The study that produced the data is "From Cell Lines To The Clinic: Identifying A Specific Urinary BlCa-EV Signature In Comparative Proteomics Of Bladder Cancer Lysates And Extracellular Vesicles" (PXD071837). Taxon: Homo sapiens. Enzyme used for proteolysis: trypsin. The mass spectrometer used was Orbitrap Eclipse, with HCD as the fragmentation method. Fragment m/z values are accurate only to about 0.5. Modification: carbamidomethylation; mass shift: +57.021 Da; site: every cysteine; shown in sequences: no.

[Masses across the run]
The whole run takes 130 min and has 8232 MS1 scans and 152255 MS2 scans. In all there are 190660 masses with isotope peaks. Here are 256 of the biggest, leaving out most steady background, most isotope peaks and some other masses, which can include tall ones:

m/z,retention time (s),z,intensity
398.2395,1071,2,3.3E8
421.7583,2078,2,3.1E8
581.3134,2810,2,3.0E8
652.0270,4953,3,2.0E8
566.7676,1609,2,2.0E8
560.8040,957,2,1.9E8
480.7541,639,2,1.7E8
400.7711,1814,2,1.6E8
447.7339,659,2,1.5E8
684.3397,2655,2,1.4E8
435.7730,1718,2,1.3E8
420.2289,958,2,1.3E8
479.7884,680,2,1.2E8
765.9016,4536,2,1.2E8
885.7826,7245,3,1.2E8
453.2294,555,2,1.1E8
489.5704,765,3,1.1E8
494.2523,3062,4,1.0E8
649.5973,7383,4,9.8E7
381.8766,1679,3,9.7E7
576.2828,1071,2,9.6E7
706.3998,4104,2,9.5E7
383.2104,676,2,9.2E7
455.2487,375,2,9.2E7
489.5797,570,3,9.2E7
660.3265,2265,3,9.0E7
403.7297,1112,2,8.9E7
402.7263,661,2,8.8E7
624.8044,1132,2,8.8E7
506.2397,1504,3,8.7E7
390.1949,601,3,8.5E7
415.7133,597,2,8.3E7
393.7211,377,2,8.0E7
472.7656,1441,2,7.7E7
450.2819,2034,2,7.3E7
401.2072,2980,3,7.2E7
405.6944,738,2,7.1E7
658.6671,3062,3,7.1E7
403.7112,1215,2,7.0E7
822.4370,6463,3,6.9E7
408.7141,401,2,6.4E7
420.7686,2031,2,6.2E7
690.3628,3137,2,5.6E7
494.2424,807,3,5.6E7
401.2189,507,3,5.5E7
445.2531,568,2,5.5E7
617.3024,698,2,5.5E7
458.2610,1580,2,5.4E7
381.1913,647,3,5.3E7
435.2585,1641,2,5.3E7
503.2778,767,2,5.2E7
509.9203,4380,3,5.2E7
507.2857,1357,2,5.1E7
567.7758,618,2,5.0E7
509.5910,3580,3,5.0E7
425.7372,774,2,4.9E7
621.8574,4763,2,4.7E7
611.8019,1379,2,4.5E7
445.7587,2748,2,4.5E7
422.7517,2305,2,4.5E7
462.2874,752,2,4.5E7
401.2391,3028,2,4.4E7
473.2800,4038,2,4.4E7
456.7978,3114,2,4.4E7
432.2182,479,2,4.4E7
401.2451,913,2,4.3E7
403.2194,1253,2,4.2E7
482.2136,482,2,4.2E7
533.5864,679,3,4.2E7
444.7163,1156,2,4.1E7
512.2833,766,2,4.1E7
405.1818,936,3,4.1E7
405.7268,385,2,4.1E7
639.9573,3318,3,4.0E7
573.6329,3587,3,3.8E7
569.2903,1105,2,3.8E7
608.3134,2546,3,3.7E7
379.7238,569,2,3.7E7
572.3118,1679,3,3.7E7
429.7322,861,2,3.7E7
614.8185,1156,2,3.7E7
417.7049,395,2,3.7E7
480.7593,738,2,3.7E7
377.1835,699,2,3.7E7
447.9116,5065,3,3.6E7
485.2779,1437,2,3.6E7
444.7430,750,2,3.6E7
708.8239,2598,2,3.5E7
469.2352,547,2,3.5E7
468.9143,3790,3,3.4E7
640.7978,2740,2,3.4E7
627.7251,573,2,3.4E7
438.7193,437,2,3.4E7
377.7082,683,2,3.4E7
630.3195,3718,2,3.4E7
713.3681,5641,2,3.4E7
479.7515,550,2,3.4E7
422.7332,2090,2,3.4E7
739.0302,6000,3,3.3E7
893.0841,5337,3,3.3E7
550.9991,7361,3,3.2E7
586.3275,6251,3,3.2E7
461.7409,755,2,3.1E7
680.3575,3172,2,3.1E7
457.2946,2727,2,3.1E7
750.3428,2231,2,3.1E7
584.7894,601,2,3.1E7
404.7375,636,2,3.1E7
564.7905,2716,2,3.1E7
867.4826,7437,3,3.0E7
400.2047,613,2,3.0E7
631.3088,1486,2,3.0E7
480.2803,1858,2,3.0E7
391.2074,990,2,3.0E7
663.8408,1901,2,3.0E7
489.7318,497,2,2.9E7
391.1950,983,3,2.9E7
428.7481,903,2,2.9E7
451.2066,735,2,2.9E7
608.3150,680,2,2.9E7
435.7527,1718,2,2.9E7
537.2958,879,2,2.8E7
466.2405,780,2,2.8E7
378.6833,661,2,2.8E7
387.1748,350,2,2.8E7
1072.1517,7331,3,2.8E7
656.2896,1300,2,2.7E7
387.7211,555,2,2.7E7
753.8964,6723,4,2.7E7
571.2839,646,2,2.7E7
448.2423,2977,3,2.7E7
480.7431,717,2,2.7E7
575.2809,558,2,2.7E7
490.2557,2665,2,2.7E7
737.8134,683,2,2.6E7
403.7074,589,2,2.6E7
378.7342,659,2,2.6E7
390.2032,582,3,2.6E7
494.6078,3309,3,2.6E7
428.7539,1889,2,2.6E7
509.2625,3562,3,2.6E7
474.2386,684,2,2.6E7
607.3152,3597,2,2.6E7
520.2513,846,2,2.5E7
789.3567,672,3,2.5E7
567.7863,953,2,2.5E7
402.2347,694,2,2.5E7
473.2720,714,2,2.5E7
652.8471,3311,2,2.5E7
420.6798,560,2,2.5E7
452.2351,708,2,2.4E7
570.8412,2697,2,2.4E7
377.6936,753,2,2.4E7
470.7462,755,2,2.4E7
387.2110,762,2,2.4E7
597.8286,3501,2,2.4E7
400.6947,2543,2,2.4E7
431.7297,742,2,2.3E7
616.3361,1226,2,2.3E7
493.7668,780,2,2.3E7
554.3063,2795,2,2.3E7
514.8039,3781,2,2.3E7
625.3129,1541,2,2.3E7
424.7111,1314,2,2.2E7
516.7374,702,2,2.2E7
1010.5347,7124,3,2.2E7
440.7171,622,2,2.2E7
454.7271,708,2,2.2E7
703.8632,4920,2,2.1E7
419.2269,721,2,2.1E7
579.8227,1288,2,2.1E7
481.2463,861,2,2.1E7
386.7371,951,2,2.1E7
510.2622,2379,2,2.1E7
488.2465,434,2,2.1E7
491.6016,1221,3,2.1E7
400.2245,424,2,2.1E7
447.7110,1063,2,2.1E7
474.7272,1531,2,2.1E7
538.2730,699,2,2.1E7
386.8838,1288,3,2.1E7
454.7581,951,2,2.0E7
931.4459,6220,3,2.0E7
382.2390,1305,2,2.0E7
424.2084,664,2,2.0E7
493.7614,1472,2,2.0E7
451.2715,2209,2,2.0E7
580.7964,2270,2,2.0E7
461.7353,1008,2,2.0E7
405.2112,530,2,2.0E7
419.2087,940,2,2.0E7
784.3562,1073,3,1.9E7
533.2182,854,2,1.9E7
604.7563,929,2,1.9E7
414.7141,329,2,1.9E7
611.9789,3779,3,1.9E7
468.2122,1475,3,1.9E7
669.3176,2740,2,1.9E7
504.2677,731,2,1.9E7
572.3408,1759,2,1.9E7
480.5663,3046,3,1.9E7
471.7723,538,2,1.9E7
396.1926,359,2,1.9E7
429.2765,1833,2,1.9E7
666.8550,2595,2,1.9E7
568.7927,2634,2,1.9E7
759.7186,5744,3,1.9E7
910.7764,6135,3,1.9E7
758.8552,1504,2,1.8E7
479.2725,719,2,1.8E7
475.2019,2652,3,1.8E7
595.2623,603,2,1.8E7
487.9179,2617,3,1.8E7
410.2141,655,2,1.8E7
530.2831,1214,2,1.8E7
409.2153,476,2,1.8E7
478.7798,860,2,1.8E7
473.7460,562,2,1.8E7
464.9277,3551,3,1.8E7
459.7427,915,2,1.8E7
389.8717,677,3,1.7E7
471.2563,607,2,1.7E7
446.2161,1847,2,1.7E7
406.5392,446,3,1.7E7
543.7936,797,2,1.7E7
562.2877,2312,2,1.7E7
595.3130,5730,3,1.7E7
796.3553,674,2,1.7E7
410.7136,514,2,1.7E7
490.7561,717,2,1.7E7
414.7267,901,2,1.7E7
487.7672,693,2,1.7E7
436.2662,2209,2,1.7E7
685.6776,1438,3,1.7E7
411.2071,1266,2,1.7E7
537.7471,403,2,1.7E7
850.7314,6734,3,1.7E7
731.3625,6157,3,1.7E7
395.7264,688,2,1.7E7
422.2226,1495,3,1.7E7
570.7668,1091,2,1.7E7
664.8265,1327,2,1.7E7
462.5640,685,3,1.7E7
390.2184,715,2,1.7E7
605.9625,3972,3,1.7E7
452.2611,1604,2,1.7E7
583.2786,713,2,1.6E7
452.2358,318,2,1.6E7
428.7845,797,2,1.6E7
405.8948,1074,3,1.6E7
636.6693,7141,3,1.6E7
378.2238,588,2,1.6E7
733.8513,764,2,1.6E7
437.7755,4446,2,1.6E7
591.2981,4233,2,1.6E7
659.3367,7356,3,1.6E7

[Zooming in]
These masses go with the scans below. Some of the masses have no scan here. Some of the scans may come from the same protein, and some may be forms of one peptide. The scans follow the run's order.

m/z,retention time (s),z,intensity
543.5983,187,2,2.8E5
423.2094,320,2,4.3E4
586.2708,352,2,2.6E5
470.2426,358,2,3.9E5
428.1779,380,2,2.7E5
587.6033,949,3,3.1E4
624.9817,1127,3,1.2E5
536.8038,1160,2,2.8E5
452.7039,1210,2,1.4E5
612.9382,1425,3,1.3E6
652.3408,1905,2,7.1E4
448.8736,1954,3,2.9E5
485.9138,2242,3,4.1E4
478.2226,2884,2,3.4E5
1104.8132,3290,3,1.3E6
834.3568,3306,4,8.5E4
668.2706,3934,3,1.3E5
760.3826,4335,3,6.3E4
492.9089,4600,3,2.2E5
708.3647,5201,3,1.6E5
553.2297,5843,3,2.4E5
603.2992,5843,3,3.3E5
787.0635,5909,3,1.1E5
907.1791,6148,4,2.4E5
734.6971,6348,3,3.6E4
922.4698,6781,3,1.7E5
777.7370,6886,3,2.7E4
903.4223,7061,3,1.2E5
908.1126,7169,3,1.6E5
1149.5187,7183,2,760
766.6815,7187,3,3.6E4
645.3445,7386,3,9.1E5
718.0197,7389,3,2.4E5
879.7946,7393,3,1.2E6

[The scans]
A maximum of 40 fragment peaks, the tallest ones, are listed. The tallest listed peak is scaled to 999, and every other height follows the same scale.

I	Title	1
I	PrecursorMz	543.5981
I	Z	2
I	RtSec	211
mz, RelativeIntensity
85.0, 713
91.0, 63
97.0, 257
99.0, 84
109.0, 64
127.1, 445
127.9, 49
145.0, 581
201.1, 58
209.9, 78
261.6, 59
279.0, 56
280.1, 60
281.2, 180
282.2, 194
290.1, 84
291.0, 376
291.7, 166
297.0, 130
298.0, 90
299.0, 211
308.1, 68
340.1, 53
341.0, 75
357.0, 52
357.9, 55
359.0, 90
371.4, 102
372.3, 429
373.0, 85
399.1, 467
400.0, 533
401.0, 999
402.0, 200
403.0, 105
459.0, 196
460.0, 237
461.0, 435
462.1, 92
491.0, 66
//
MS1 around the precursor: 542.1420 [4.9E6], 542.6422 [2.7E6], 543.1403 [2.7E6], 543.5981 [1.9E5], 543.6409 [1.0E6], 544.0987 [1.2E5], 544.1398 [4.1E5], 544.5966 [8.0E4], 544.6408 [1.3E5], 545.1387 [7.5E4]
Call: unassigned

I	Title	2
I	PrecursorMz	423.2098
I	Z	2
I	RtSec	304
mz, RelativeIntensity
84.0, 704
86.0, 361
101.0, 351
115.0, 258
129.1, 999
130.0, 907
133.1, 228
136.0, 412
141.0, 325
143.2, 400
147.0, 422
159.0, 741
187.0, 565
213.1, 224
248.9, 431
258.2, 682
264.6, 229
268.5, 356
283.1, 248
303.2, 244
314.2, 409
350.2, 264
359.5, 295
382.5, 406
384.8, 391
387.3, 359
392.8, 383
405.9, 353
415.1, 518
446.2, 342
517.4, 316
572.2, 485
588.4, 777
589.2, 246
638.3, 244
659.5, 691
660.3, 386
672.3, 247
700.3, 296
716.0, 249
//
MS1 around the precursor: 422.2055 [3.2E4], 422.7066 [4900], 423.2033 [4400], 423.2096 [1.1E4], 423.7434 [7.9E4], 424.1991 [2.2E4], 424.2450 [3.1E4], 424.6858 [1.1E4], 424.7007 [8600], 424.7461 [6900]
Call: ADAAANQGK, probability 0.99
From: Ribosome-binding protein 1 (RRBP1, Q9P2E9)
Ions assigned:
mz,ion
129.1,y1-H2O+
147.0,y1+
159.0,a2+
187.0,b2+
258.2,b3+
314.2,y3-H2O+
446.2,y4+
517.4,y5+
588.4,y6+
589.2,y6+ isotope
659.5,y7+

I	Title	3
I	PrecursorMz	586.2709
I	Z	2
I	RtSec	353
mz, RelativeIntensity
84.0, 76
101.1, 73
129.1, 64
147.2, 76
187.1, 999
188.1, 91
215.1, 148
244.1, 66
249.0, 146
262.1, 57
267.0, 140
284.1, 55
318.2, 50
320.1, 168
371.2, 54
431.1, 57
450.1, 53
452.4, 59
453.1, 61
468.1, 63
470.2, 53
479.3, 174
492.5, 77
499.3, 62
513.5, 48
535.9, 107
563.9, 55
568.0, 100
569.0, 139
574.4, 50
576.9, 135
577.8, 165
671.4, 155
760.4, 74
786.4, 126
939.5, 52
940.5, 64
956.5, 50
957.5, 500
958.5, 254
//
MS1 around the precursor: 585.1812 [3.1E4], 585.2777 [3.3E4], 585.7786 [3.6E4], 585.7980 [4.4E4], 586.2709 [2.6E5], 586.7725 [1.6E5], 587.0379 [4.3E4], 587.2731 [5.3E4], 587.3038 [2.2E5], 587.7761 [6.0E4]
Call: TIGNN(deam)GDQSHK, probability 0.98
From: Dehydrogenase/reductase SDR family member 7 (DHRS7, Q9Y394)
Ions assigned:
mz,ion
129.1,y1-H2O+
147.2,y1+
187.1,a2+
215.1,b2+
244.1,a3+
284.1,y2+
371.2,y3+
470.2,y9-H2O++
479.3,y9++
499.3,y4+
535.9,y10++
671.4,y6+
786.4,y7+
939.5,y9-H2O+
940.5,y9-NH3+
957.5,y9+
958.5,y9+ isotope

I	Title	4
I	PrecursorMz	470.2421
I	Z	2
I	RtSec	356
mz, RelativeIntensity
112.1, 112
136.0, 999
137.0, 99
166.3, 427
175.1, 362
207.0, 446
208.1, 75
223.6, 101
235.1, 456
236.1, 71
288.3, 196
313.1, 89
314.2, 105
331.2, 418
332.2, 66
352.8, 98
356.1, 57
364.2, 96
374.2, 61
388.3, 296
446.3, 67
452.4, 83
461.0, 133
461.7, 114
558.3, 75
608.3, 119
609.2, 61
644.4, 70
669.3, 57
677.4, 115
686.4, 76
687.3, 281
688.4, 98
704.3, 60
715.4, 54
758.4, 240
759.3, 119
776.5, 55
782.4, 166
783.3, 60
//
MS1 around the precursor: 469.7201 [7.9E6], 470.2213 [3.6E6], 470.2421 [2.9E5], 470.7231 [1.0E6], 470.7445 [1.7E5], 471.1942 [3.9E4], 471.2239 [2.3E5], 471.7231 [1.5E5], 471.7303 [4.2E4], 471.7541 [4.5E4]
Call: SSRDYRR, probability 0.75; SSRYDRR, probability 0.15
From: KRAB-A domain-containing protein 2 (KRBA2, Q6ZNG9) (or a close relative), if the peptide is right
Ions assigned (top candidate):
mz,ion
136.0,immonium Y
175.1,y1+ or b2+
223.6,b4++
313.1,b3-H2O+ or y2-H2O+
314.2,b3-NH3+ or y2-NH3+
331.2,y2+ or b3+
446.3,b4+
461.0,prec-H2O++

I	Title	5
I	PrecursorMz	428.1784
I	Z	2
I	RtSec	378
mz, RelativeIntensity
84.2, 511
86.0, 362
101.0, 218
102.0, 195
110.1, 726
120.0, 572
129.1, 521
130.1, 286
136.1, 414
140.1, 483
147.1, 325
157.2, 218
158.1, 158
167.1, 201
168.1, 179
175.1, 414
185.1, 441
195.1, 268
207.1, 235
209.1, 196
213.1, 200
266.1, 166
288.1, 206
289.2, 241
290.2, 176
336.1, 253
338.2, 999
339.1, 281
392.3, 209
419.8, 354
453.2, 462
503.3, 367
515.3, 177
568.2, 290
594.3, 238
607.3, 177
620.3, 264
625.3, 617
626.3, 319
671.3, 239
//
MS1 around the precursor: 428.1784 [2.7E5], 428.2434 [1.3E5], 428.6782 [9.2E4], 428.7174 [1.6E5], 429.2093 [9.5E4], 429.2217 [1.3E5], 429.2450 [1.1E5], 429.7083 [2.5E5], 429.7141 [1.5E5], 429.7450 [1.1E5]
Call: ETGDDYR, probability 0.99
From: m7GpppX diphosphatase (DCPS, Q96C86)
Ions assigned:
mz,ion
136.1,immonium Y
157.2,y1-H2O+
175.1,y1+
213.1,b2-H2O+
288.1,b3+
338.2,y2+
453.2,y3+
568.2,y4+
625.3,y5+
626.3,y5+ isotope

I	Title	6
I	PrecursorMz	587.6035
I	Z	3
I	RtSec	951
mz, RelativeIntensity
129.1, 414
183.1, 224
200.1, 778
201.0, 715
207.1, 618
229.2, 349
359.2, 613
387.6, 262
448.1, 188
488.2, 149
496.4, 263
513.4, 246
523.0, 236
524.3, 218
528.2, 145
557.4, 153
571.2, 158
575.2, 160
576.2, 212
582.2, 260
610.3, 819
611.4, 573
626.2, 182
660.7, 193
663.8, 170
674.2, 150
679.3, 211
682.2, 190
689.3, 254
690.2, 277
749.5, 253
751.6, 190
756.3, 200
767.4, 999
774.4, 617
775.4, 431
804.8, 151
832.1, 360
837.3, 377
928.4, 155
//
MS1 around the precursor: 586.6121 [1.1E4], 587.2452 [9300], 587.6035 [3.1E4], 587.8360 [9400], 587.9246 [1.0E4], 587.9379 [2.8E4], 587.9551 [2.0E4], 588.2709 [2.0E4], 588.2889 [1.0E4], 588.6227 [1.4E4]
Call: SFNSHINASNNSEPSR, probability 0.90
From: Serine/threonine-protein kinase greatwall (MASTL, Q96GX5)
Ions assigned:
mz,ion
207.1,a2+
359.2,y3+
488.2,y4+
575.2,y5+
663.8,y12++
689.3,y6+
837.3,y15++

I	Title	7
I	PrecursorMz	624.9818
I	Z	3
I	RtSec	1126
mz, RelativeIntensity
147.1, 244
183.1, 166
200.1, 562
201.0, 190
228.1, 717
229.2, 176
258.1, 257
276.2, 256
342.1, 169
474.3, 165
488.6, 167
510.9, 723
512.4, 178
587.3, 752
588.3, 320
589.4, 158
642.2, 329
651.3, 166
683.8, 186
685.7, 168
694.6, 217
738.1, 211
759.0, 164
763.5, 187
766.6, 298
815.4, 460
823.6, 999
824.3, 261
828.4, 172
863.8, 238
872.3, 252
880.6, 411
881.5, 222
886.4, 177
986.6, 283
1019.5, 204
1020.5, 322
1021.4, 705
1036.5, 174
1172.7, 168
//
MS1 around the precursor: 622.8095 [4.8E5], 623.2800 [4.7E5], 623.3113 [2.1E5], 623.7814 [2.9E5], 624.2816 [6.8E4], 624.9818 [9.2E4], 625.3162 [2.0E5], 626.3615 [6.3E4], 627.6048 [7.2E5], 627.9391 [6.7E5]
Call: INNGSSQADGTLKPVDEK, probability 0.99
From: Calcium-activated potassium channel subunit alpha-1 (KCNMA1, Q12791)
Ions assigned:
mz,ion
147.1,y1+
200.1,a2+
228.1,b2+
258.1,y2-H2O+
276.2,y2+
342.1,b3+
587.3,y5+
588.3,y5+ isotope
651.3,y12++
683.8,b14-NH3++ or b14-H2O++
694.6,y13++
738.1,y14++
766.6,y15++
823.6,y16++
828.4,y7+
863.8,b17++
880.6,y17++
986.6,y9+
1172.7,y11+

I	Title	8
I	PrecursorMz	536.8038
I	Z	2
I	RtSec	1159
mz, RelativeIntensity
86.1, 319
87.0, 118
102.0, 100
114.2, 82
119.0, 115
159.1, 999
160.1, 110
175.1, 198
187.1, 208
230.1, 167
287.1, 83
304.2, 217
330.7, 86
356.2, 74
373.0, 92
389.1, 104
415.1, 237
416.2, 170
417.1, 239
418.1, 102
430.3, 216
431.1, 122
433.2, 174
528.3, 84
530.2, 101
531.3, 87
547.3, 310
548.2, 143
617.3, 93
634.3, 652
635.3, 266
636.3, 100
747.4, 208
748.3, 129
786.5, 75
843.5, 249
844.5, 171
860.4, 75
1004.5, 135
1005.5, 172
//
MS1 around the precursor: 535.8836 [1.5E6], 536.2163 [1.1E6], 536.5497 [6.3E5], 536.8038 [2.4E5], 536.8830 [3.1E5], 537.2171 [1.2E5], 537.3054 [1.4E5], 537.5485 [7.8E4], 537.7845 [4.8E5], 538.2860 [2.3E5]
Call: TQAELLLER, probability 0.99
From: Fanconi anemia group F protein (FANCF, Q9NPI8)
Ions assigned:
mz,ion
86.1,immonium L/I
175.1,y1+
230.1,b2+
287.1,y2-NH3+
304.2,y2+
417.1,y3+
430.3,b4+
843.5,y7+
844.5,y7+ isotope

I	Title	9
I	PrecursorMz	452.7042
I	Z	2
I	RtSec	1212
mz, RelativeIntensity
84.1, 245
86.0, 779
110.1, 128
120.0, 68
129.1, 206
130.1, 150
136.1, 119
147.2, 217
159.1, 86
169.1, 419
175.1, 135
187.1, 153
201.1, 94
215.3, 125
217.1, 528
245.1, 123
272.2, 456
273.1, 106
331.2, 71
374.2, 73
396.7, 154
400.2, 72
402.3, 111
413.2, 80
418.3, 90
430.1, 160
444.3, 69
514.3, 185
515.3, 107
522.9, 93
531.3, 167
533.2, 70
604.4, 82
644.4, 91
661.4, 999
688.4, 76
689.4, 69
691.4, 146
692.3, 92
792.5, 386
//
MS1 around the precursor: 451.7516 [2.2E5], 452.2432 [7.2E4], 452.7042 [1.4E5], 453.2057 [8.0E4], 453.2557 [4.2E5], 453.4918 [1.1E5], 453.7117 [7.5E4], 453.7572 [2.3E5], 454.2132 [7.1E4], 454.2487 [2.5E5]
Call: ENSSPENK, probability 0.95
From: Denticleless protein homolog (DTL, Q9NZJ0)
Ions assigned:
mz,ion
129.1,y1-H2O+
147.2,y1+
400.2,b4-H2O+
418.3,b4+
644.4,b6+
661.4,y6+

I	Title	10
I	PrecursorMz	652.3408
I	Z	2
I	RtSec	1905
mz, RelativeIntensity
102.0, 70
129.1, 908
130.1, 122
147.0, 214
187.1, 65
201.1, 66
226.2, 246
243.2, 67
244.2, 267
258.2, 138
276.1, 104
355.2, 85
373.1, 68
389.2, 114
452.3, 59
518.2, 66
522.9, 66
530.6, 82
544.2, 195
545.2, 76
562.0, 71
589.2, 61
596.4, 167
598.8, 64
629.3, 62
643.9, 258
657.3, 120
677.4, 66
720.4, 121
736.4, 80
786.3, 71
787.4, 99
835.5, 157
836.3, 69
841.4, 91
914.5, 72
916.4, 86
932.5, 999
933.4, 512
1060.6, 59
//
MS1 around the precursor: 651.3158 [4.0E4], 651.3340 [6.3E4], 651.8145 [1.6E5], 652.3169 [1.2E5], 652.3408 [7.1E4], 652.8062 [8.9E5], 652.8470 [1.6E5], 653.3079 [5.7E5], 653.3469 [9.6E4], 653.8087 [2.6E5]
Call: QNIIVTTEEEK, probability 0.99
From: Probable ATP-dependent RNA helicase DDX43 (DDX43, Q9NXZ2)
Ions assigned:
mz,ion
129.1,y1-H2O+
147.0,y1+
226.2,b2-NH3+
243.2,b2+
258.2,y2-H2O+
276.1,y2+
452.3,b4-NH3+
736.4,y6+
835.5,y7+
836.3,y7+ isotope

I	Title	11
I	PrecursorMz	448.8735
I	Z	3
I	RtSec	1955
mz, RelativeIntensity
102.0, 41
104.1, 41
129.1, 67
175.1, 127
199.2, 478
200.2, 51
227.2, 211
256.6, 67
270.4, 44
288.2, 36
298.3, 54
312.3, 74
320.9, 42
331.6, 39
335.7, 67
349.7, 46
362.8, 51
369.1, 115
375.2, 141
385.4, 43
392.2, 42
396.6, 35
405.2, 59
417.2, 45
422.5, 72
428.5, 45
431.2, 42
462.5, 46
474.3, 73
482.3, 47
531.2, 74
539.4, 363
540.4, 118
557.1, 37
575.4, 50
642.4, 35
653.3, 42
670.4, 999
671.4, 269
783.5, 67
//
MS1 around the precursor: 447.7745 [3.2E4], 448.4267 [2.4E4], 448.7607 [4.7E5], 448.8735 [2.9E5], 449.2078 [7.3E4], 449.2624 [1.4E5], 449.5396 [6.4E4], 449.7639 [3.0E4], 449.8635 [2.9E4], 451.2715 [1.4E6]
Call: EPGGGAATEEGVN(deam)R, probability 0.45
From: Serine/threonine-protein kinase greatwall (MASTL, Q96GX5), if the peptide is right
Ions assigned:
mz,ion
175.1,y1+
199.2,a2+
227.2,b2+
474.3,y9++
575.4,y5+

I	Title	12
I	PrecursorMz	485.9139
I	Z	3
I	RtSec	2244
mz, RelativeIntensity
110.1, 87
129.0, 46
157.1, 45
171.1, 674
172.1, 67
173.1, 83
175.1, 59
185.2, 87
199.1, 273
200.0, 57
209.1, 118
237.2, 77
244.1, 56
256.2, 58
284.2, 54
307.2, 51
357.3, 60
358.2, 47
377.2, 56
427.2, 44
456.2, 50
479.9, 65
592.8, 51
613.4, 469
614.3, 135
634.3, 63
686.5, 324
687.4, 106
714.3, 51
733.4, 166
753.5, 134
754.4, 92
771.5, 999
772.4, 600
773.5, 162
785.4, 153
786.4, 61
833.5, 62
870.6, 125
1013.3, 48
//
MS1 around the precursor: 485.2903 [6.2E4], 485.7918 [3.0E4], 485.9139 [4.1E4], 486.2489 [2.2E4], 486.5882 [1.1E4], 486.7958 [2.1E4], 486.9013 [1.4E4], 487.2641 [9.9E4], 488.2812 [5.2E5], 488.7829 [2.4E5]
Call: LSTAANIGHMDTPK, probability 0.60
From: Solute carrier family 41 member 1 (SLC41A1, Q8IVJ1), if the peptide is right
Ions assigned:
mz,ion
110.1,immonium H
129.0,y1-H2O+
173.1,a2+ or y3++
244.1,y2+
284.2,b3-H2O+
785.4,y7+
786.4,y7+ isotope

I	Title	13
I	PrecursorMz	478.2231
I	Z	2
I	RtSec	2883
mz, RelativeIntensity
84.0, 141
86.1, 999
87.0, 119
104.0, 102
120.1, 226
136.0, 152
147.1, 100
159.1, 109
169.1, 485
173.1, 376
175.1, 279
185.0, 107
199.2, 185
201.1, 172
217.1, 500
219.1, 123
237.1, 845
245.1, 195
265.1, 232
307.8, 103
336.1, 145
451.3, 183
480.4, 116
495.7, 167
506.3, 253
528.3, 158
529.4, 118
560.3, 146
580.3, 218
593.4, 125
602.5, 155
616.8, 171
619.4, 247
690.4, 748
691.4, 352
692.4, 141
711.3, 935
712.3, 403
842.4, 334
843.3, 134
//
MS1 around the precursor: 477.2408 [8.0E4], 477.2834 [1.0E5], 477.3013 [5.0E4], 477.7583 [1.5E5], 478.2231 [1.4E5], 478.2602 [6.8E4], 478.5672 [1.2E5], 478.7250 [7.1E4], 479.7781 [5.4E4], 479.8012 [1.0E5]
Call: IMMEFER, probability 0.90
From: Charged multivesicular body protein 2a (CHMP2A, O43633)
Ions assigned:
mz,ion
104.0,immonium M
120.1,immonium F
175.1,y1+
217.1,a2+
245.1,b2+
451.3,y3+
580.3,y4+
711.3,y5+
712.3,y5+ isotope
842.4,y6+
843.3,y6+ isotope

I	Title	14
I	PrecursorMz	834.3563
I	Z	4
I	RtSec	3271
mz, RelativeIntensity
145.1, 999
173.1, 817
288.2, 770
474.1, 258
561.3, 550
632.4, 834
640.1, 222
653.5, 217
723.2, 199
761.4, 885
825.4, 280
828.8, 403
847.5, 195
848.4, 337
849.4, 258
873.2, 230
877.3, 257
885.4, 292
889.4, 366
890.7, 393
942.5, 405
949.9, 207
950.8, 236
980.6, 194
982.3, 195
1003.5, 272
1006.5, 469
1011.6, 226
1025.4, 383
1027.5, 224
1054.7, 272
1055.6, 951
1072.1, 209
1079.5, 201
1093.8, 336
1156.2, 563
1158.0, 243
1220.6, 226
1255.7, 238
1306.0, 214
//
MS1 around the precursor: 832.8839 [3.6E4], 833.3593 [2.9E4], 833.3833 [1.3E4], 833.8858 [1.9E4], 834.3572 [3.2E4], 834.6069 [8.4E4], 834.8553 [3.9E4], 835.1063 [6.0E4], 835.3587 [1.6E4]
Call: TAMSTPHVAEPAENEQDEQDENGAEASADLR, carrying a sodium ion in place of a proton (+21.982 Da) at an undetermined site, probability 0.90
From: Moesin (MSN, P26038)
Ions assigned:
mz,ion
145.1,a2+
173.1,b2+
288.2,y2+
474.1,y4+ or b5-H2O+
561.3,y5+
632.4,y6+
761.4,y7+
825.4,b8+
847.5,b16++
885.4,y16++
889.4,y9+
949.9,y17++
982.3,y27+++
1003.5,y10+
1025.4,b10+
1255.7,y23++

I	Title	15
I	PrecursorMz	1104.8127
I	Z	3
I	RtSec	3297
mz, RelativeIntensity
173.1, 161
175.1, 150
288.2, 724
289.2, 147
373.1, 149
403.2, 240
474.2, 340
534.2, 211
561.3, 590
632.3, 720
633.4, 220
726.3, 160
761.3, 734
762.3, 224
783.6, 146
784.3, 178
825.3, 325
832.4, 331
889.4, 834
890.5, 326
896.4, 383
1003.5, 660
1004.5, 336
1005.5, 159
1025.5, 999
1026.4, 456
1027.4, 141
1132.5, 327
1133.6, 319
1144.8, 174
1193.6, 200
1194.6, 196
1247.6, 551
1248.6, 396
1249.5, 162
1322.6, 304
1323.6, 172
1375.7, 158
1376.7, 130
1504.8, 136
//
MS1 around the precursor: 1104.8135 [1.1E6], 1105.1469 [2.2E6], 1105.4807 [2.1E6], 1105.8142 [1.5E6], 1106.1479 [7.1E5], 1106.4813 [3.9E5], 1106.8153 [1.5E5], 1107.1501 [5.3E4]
Relative to scan 14, this peptide measures about 21.98 Da lighter. Shared peaks include scan 14's b8+, b10+, y2+, y5+, y6+, y7+, y9+ and y10+.
Call: TAMSTPHVAEPAENEQDEQDENGAEASADLR, probability 0.99
From: Moesin (MSN, P26038)
Ions assigned:
mz,ion
173.1,b2+
175.1,y1+
288.2,y2+
373.1,b4-H2O+
403.2,y3+
474.2,y4+
561.3,y5+
632.3,y6+
633.4,y6+ isotope
726.3,b7+
761.3,y7+
762.3,y7+ isotope
783.6,b15++
825.3,b8+
832.4,y8+
889.4,y9+
890.5,y9+ isotope
896.4,b9+
1003.5,y10+
1004.5,y10+ isotope
1025.5,b10+
1026.4,b10+ isotope
1132.5,y11+
1144.8,y21++
1193.6,b12+
1247.6,y12+
1248.6,y12+ isotope
1322.6,b13+
1323.6,b13+ isotope
1375.7,y13+
1504.8,y14+ or b29-NH3++

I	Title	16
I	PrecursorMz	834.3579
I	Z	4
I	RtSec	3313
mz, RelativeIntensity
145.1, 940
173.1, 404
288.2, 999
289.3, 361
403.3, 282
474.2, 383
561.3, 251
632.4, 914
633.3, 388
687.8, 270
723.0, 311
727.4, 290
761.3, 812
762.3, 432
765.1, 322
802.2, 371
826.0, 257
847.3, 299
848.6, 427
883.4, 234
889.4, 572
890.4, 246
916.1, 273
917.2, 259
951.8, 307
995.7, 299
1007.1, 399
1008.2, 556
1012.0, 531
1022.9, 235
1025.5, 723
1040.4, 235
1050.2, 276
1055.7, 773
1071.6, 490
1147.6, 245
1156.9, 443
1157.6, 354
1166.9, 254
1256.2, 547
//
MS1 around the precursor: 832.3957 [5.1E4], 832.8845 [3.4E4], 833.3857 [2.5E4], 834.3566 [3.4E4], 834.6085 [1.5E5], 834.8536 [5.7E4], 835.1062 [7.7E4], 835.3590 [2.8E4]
The same precursor as scan 14. A modification may sit on another residue here, which would move the fragments between the two sites. Recurring here: scan 14's b2+, b10+, b16++, y2+, y5+, y6+, y7+ and y9+.
Call: TAMSTPHVAEPAENEQDEQDENGAEASADLR with a sodium ion in place of a proton (+21.982 Da) (unlocalised), probability 0.90
From: Moesin (MSN, P26038)
Ions assigned:
mz,ion
145.1,a2+
173.1,b2+
288.2,y2+
403.3,y3+
474.2,y4+
561.3,y5+
632.4,y6+
633.3,y6+ isotope
761.3,y7+
762.3,y7+ isotope
847.3,b16++
889.4,y9+
890.4,y9+ isotope
916.1,b17++ or y25+++
1007.1,y18++
1025.5,b10+
1071.6,y19++
1157.6,b21-H2O++
1166.9,b21++

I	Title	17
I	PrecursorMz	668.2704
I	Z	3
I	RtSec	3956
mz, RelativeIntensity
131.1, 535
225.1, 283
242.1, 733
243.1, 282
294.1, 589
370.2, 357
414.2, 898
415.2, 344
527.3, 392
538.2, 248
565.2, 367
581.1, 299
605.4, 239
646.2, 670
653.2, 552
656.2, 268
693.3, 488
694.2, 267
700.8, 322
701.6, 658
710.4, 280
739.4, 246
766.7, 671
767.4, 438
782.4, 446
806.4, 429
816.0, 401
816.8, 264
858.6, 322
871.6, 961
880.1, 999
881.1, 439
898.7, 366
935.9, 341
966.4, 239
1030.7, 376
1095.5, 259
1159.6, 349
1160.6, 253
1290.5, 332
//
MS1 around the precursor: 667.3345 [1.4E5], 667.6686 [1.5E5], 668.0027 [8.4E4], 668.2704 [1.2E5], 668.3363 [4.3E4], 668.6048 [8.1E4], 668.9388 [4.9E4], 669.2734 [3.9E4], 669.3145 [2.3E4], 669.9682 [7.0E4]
Call: none found

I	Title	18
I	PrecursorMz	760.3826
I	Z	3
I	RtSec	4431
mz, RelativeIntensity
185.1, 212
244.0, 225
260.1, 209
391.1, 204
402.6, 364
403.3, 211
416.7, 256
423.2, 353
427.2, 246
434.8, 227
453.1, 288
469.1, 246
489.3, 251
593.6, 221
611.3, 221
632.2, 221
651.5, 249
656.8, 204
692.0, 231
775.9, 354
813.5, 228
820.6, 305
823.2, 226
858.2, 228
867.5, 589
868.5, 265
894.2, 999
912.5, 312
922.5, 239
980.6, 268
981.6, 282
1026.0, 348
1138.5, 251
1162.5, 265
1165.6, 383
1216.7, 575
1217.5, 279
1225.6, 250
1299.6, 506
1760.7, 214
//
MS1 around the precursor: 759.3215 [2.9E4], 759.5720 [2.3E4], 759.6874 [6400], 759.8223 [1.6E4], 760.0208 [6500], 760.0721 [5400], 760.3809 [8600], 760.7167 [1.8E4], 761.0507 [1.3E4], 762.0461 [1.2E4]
Call: NPQREEIIGN(deam)GEQQYVYLK, probability 0.75
From: Endoribonuclease LACTB2 (LACTB2, Q53H82), if the peptide is right
Ions assigned:
mz,ion
260.1,y2+
423.2,y3+
813.5,y6+
867.5,b7+
868.5,b7+ isotope
980.6,b8+
1225.6,y10-NH3+
1299.6,y11+

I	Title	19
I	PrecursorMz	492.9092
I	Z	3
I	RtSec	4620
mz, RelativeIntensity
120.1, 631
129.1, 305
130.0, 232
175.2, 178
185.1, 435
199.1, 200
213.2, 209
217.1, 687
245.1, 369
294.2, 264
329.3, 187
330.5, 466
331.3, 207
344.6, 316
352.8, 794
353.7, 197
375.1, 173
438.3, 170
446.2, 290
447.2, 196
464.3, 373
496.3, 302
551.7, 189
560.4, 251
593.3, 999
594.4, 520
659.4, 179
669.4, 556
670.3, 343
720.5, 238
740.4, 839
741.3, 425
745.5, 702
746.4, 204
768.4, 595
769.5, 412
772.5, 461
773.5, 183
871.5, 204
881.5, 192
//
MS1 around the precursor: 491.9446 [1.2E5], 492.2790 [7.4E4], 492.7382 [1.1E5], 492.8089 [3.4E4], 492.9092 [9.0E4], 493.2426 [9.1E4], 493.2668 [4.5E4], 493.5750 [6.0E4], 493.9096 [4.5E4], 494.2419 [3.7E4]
Call: EDNCSVLKDQLR, probability 0.90
From: Golgin subfamily B member 1 (GOLGB1, Q14789)
Ions assigned:
mz,ion
175.2,y1+
217.1,a2+
245.1,b2+
659.4,y5+
772.5,y6+
773.5,y6+ isotope
871.5,y7+

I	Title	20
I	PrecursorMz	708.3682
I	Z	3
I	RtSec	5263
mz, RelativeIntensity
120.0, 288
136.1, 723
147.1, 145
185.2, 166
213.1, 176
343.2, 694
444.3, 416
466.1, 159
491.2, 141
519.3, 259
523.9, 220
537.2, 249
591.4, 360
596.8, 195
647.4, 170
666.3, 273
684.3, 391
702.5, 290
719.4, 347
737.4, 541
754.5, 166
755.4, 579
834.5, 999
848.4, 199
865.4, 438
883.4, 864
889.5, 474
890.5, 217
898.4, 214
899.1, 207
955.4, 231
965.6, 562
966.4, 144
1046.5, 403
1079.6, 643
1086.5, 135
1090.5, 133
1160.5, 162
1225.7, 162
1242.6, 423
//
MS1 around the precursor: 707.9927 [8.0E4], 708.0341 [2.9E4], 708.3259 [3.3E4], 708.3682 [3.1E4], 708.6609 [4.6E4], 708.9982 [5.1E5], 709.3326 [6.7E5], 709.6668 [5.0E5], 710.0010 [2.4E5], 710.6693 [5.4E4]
Call: TILNLEAKEEPETIEEHK, probability 0.55
From: Inositol 1,4,5-triphosphate receptor associated 2 (IRAG2, Q12912), if the peptide is right
Ions assigned:
mz,ion
147.1,y1+
523.9,y13+++ or y4-H2O+
537.2,b5-H2O+
666.3,b6-H2O+
684.3,b6+ or b12++
702.5,prec-H2O+++
737.4,b7-H2O+
755.4,b7+
865.4,b8-H2O+
883.4,b8+
898.4,y15++
955.4,y16++

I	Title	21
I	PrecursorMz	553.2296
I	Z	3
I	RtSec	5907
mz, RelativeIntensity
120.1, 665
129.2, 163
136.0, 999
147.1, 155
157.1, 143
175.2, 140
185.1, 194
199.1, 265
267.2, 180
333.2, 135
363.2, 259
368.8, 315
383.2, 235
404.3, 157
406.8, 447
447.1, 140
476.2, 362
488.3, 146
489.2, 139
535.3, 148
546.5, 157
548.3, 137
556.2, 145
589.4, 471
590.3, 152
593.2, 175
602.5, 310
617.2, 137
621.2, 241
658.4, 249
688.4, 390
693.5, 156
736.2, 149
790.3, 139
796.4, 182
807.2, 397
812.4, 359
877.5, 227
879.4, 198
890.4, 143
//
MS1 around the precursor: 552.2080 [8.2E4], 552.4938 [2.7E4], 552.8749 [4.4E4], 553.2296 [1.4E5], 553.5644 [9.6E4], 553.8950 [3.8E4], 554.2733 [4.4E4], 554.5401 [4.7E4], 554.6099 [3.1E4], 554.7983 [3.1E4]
Call: EGAMCEEDFIEEAK, probability 0.90
From: Tyrosine-protein kinase Tec (TEC, P42680)
Ions assigned:
mz,ion
120.1,immonium F
129.2,y1-H2O+
147.1,y1+
368.8,y6++
404.3,b7++
476.2,y4+
535.3,b9++
589.4,y5+
590.3,y5+ isotope
736.2,y6+ or y12++
807.2,b7+

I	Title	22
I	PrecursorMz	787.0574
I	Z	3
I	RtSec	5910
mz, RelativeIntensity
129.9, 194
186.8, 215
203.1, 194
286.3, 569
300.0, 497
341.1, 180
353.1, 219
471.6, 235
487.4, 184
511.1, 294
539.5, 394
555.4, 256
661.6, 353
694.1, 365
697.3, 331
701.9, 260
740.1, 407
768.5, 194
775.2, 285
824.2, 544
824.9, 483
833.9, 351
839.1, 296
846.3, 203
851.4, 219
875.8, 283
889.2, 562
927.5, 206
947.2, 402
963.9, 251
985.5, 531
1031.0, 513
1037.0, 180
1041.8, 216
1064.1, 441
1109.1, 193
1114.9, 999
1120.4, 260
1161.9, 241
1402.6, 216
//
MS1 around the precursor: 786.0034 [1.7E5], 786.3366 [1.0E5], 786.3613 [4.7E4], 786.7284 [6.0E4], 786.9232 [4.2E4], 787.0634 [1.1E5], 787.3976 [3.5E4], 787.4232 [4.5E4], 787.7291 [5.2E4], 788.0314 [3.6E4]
Call: unassigned

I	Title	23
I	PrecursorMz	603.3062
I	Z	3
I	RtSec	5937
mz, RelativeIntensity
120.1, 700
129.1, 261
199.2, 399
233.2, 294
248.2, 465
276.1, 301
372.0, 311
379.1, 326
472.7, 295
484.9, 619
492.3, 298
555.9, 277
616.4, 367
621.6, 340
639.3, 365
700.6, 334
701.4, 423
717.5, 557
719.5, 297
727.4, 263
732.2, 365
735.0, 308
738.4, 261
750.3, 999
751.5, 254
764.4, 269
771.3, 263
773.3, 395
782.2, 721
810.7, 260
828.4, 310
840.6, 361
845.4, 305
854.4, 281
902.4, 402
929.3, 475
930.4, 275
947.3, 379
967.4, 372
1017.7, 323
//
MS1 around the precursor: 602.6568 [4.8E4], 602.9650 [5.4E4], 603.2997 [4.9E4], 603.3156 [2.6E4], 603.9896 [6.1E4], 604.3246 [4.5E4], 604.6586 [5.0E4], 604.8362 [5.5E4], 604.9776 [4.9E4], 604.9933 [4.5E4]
Call: unidentified

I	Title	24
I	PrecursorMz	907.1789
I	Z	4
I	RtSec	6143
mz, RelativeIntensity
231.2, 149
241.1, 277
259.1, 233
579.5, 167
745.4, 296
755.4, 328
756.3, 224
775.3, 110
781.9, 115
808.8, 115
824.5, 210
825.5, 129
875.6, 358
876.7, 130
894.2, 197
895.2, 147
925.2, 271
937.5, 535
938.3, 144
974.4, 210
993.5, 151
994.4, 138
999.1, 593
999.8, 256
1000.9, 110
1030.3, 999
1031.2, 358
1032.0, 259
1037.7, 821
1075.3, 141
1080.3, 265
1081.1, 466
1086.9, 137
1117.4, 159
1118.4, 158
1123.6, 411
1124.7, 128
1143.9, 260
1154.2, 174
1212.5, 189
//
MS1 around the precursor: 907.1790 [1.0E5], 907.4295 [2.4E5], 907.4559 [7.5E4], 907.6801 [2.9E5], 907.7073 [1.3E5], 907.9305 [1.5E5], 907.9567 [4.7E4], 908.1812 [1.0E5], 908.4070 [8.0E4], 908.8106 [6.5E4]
Call: EEEEDGQEGSIHNLPLVTSQRPFYDGPMPTPR, probability 0.90
From: WD repeat and HMG-box DNA-binding protein 1 (WDHD1, O75717)
Ions assigned:
mz,ion
231.2,a2+
241.1,b2-H2O+
259.1,b2+
755.4,y7+
894.2,y24+++
925.2,y16++
937.5,y25+++
999.1,y27+++
1030.3,y18++
1080.3,y29+++
1086.9,y19++
1123.6,y30+++
1143.9,y20++
1212.5,y21++

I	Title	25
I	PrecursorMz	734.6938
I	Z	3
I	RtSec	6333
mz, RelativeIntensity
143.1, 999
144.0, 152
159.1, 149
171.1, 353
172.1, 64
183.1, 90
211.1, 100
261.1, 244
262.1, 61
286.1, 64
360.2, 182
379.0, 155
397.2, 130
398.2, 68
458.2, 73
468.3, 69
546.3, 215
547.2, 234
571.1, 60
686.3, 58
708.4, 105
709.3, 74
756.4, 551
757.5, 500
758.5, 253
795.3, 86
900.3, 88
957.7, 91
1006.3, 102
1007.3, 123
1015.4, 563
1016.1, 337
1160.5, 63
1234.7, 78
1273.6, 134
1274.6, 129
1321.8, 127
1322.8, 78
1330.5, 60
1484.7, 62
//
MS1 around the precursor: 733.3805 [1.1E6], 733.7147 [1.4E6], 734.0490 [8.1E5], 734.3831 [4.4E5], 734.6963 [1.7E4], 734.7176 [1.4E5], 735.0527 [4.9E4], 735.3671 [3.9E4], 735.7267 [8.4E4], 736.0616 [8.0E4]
Call: GNLEMTLASRLSTAANIGHMD, probability 0.75
From: Solute carrier family 41 member 1 (SLC41A1, Q8IVJ1), if the peptide is right
Ions assigned:
mz,ion
143.1,b3++
379.0,y7++
397.2,b4-NH3+
458.2,y13+++
686.3,y6+
1007.3,y19-H2O++ or y19-NH3++
1273.6,b12+
1274.6,b12+ isotope

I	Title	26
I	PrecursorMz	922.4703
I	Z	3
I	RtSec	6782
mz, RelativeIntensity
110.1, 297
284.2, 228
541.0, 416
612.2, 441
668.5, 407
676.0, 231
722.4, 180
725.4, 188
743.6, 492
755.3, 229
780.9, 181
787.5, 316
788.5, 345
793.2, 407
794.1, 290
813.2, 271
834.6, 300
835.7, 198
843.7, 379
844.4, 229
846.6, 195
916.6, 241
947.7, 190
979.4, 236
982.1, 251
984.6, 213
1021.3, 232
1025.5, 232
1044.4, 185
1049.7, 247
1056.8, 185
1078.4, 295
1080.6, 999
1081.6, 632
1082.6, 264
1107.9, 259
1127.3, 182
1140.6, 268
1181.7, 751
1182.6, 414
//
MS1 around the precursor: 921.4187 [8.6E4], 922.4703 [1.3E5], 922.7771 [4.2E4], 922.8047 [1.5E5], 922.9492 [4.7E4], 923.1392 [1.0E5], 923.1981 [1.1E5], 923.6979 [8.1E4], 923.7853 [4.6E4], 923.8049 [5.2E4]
Call: PGETQVISYEMLHVTPPMSPPDVLK, probability 0.90
From: Sulfide:quinone oxidoreductase, mitochondrial (SQOR, Q9Y6N5)
Ions assigned:
mz,ion
110.1,immonium H
284.2,b3+
541.0,y10++
612.2,b6+
668.5,y6+
725.4,b7+
743.6,b13++
755.3,y7+
793.2,b14++
834.6,b15-H2O++
843.7,b15++
916.6,prec-H2O+++
1021.3,y18++
1049.7,b19++
1080.6,y10+
1081.6,y10+ isotope
1127.3,y20++
1181.7,y11+
1182.6,y11+ isotope

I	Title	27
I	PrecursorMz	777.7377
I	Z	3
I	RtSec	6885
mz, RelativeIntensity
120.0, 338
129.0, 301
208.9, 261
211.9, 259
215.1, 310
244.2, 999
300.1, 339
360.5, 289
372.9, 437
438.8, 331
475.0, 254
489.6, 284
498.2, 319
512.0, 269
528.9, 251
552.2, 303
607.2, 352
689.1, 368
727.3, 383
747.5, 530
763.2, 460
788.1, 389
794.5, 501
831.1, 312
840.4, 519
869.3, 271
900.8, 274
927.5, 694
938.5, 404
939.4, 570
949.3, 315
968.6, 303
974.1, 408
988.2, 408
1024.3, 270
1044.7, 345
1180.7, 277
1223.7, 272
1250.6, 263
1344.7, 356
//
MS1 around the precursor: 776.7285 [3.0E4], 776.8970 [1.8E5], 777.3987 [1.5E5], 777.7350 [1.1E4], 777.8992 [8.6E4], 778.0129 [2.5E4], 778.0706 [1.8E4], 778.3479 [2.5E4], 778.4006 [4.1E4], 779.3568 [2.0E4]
Call: NELQMQLASKESDIEQLRAK, probability 0.60
From: Rho-associated protein kinase 1 (ROCK1, Q13464), if the peptide is right
Ions assigned:
mz,ion
129.0,y1-H2O+
244.2,b2+ or y4++
372.9,y6++ or b6++
727.3,b6-NH3+ or y6-NH3+
794.5,y14++ or b14++
988.2,y17++
1044.7,y18++

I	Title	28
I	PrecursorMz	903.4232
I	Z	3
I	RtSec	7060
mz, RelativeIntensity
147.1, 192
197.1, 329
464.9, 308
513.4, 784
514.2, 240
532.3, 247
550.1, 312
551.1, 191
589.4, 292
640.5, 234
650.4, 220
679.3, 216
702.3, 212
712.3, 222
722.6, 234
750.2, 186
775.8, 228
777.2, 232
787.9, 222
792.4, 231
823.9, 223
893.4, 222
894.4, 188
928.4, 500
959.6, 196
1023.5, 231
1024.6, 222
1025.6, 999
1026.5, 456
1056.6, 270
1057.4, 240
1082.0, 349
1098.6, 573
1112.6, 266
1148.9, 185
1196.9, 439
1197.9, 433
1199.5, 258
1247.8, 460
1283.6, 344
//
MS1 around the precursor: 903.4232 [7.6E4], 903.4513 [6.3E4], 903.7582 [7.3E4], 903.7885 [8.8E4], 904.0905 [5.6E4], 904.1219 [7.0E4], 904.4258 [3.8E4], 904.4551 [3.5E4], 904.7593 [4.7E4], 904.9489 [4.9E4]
Call: ADDTFEALCIEPFSSPPELPDVMK, probability 0.99
From: Elongin-B (ELOB, Q15370)
Ions assigned:
mz,ion
147.1,y1+
464.9,y8++
513.4,y9++
532.3,b5-H2O+
550.1,b5+
589.4,y5+
679.3,b6+
702.3,y6+
722.6,y13++
750.2,b7+
928.4,y8+
1023.5,b9+
1025.6,y9+
1026.5,y9+ isotope
1112.6,y10+
1199.5,y11+

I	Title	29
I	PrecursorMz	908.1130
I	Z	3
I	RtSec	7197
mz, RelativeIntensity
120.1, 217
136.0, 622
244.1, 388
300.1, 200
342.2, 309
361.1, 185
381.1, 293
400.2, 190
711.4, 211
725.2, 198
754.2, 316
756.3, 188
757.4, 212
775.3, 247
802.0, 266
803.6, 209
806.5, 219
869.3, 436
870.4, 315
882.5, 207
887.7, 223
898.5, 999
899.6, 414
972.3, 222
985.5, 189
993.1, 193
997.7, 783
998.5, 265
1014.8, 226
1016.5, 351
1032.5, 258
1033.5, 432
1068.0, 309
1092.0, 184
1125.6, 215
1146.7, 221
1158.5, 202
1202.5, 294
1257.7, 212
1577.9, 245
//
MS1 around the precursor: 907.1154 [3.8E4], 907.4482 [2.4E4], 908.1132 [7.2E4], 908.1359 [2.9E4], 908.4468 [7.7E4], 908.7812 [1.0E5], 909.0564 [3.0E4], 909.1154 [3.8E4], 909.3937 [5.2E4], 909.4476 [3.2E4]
Call: DPEDQGNLYIGYTMQVGSFILHPK, probability 0.99
From: Integrin alpha-3 (ITGA3, P26006)
Ions assigned:
mz,ion
120.1,immonium F
136.0,immonium Y
244.1,y2+
342.2,b3+
381.1,y3+
725.2,b13-H2O++ or b13-NH3++
754.2,y6+
756.3,b7+
869.3,b8+
898.5,y8+
899.6,y8+ isotope
997.7,y9+
998.5,y9+ isotope
1032.5,b9+
1125.6,y10+
1202.5,b11+
1577.9,y14+

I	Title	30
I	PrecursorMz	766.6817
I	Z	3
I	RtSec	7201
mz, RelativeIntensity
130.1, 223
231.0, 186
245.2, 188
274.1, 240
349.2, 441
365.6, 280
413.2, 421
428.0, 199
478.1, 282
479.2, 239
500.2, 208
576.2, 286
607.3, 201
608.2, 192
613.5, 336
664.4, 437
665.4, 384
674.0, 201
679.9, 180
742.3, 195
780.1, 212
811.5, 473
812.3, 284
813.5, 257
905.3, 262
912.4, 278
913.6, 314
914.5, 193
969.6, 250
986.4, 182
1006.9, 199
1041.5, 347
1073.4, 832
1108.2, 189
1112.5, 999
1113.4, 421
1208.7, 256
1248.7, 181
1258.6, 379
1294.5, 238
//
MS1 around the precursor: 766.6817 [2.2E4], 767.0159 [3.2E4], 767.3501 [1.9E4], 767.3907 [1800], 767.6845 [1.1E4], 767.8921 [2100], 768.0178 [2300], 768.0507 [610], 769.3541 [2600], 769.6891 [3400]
Call: EEEGESPLDSLAETFWETTK, probability 0.90
From: Tripeptidyl-peptidase 2 (TPP2, P29144)
Ions assigned:
mz,ion
130.1,y1-NH3+ or b2++
349.2,y3+
478.1,y4+
613.5,y10++
664.4,y5+
811.5,y6+
912.4,y7+
986.4,b9+
1041.5,y8+
1073.4,b10+
1112.5,y9+
1113.4,y9+ isotope

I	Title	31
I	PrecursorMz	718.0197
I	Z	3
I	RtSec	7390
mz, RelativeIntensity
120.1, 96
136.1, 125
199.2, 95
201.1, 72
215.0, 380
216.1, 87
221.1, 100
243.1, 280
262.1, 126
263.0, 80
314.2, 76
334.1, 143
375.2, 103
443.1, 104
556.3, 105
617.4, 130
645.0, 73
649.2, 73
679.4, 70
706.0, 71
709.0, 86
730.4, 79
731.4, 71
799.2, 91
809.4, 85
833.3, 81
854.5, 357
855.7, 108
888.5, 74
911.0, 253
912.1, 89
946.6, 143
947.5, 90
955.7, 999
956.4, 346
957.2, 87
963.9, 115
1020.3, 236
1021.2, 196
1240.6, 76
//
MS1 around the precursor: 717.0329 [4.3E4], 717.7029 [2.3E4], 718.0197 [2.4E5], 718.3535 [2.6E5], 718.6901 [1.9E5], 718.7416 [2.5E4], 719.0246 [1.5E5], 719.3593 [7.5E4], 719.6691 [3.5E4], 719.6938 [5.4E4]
Call: IEAELQDICNDVLELLDK with a sodium ion in place of a proton (+21.982 Da) (unlocalised), probability 0.90
From: 14-3-3 protein beta/alpha (YWHAB, P31946)
Ions assigned:
mz,ion
215.0,a2+
243.1,b2+
262.1,y2+
314.2,b3+
375.2,y3+
443.1,b4+
556.3,b5+
617.4,y5+
730.4,y6+
799.2,b7+ or y13++
833.3,b14++
911.0,y15-H2O++
955.7,y16++
1020.3,y17++
1240.6,y10+

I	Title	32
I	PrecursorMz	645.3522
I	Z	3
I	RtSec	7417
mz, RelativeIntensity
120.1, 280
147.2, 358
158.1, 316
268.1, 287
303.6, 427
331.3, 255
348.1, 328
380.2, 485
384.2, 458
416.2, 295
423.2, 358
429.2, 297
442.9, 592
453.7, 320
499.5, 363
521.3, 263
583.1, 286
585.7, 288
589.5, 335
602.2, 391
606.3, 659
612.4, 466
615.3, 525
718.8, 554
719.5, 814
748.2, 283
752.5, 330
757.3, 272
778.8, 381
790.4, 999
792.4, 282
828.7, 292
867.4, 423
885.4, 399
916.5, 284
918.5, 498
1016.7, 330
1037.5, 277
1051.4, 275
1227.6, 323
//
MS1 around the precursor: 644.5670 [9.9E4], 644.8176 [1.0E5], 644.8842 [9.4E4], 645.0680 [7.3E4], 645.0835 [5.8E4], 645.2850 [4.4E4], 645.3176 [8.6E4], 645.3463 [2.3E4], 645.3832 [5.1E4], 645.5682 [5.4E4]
Call: QGVITMDGTLQALAQIFK, probability 0.90
From: Tubulin-specific chaperone D (TBCD, Q9BTW9)
Ions assigned:
mz,ion
120.1,immonium F
147.2,y1+
158.1,a2+
268.1,b3-NH3+ or y4++
499.5,b5+
606.3,y5+
612.4,b6-H2O+
718.8,y13++
719.5,y6+
790.4,y7+
918.5,y8+
1016.7,b10+

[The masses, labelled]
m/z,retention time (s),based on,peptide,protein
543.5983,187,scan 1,unknown,-
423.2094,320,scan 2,ADAAANQGK,RRBP1
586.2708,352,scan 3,TIGNN(deam)GDQSHK,DHRS7
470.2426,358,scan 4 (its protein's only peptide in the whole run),SSRDYRR (uncertain),"KRBA2 (or a close relative), if the peptide is right (rests on one peptide)"
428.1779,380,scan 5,ETGDDYR,DCPS
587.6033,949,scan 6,SFNSHINASNNSEPSR,MASTL
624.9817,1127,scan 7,INNGSSQADGTLKPVDEK,KCNMA1
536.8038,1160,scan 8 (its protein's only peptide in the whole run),TQAELLLER,FANCF (rests on one peptide)
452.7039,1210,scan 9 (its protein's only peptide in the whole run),ENSSPENK,DTL (rests on one peptide)
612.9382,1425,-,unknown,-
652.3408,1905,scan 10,QNIIVTTEEEK,DDX43
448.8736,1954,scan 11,EPGGGAATEEGVN(deam)R (only a guess),"MASTL, if the peptide is right"
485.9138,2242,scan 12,LSTAANIGHMDTPK (uncertain),"SLC41A1, if the peptide is right"
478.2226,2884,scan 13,IMMEFER,CHMP2A
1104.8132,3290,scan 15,TAMSTPHVAEPAENEQDEQDENGAEASADLR,MSN
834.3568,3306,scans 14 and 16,"TAMSTPHVAEPAENEQDEQDENGAEASADLR plus a sodium ion in place of a proton (+21.982 Da), site not determined",MSN
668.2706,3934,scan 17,unknown,-
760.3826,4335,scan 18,NPQREEIIGN(deam)GEQQYVYLK (uncertain),"LACTB2, if the peptide is right"
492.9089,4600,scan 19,EDNCSVLKDQLR,GOLGB1
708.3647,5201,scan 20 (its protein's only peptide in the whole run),TILNLEAKEEPETIEEHK (uncertain),"IRAG2, if the peptide is right (rests on one peptide)"
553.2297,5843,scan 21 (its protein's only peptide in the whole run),EGAMCEEDFIEEAK,TEC (rests on one peptide)
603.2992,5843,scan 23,unknown,-
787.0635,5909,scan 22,unknown,-
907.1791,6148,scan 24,EEEEDGQEGSIHNLPLVTSQRPFYDGPMPTPR,WDHD1
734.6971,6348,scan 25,GNLEMTLASRLSTAANIGHMD (uncertain),"SLC41A1, if the peptide is right"
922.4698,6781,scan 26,PGETQVISYEMLHVTPPMSPPDVLK,SQOR
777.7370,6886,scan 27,NELQMQLASKESDIEQLRAK (uncertain),"ROCK1, if the peptide is right"
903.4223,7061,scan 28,ADDTFEALCIEPFSSPPELPDVMK,ELOB
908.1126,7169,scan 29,DPEDQGNLYIGYTMQVGSFILHPK,ITGA3
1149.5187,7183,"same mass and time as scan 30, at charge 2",EEEGESPLDSLAETFWETTK,TPP2
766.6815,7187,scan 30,EEEGESPLDSLAETFWETTK,TPP2
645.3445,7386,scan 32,QGVITMDGTLQALAQIFK,TBCD
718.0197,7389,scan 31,"IEAELQDICNDVLELLDK, carrying a sodium ion in place of a proton (+21.982 Da) at an undetermined site",YWHAB
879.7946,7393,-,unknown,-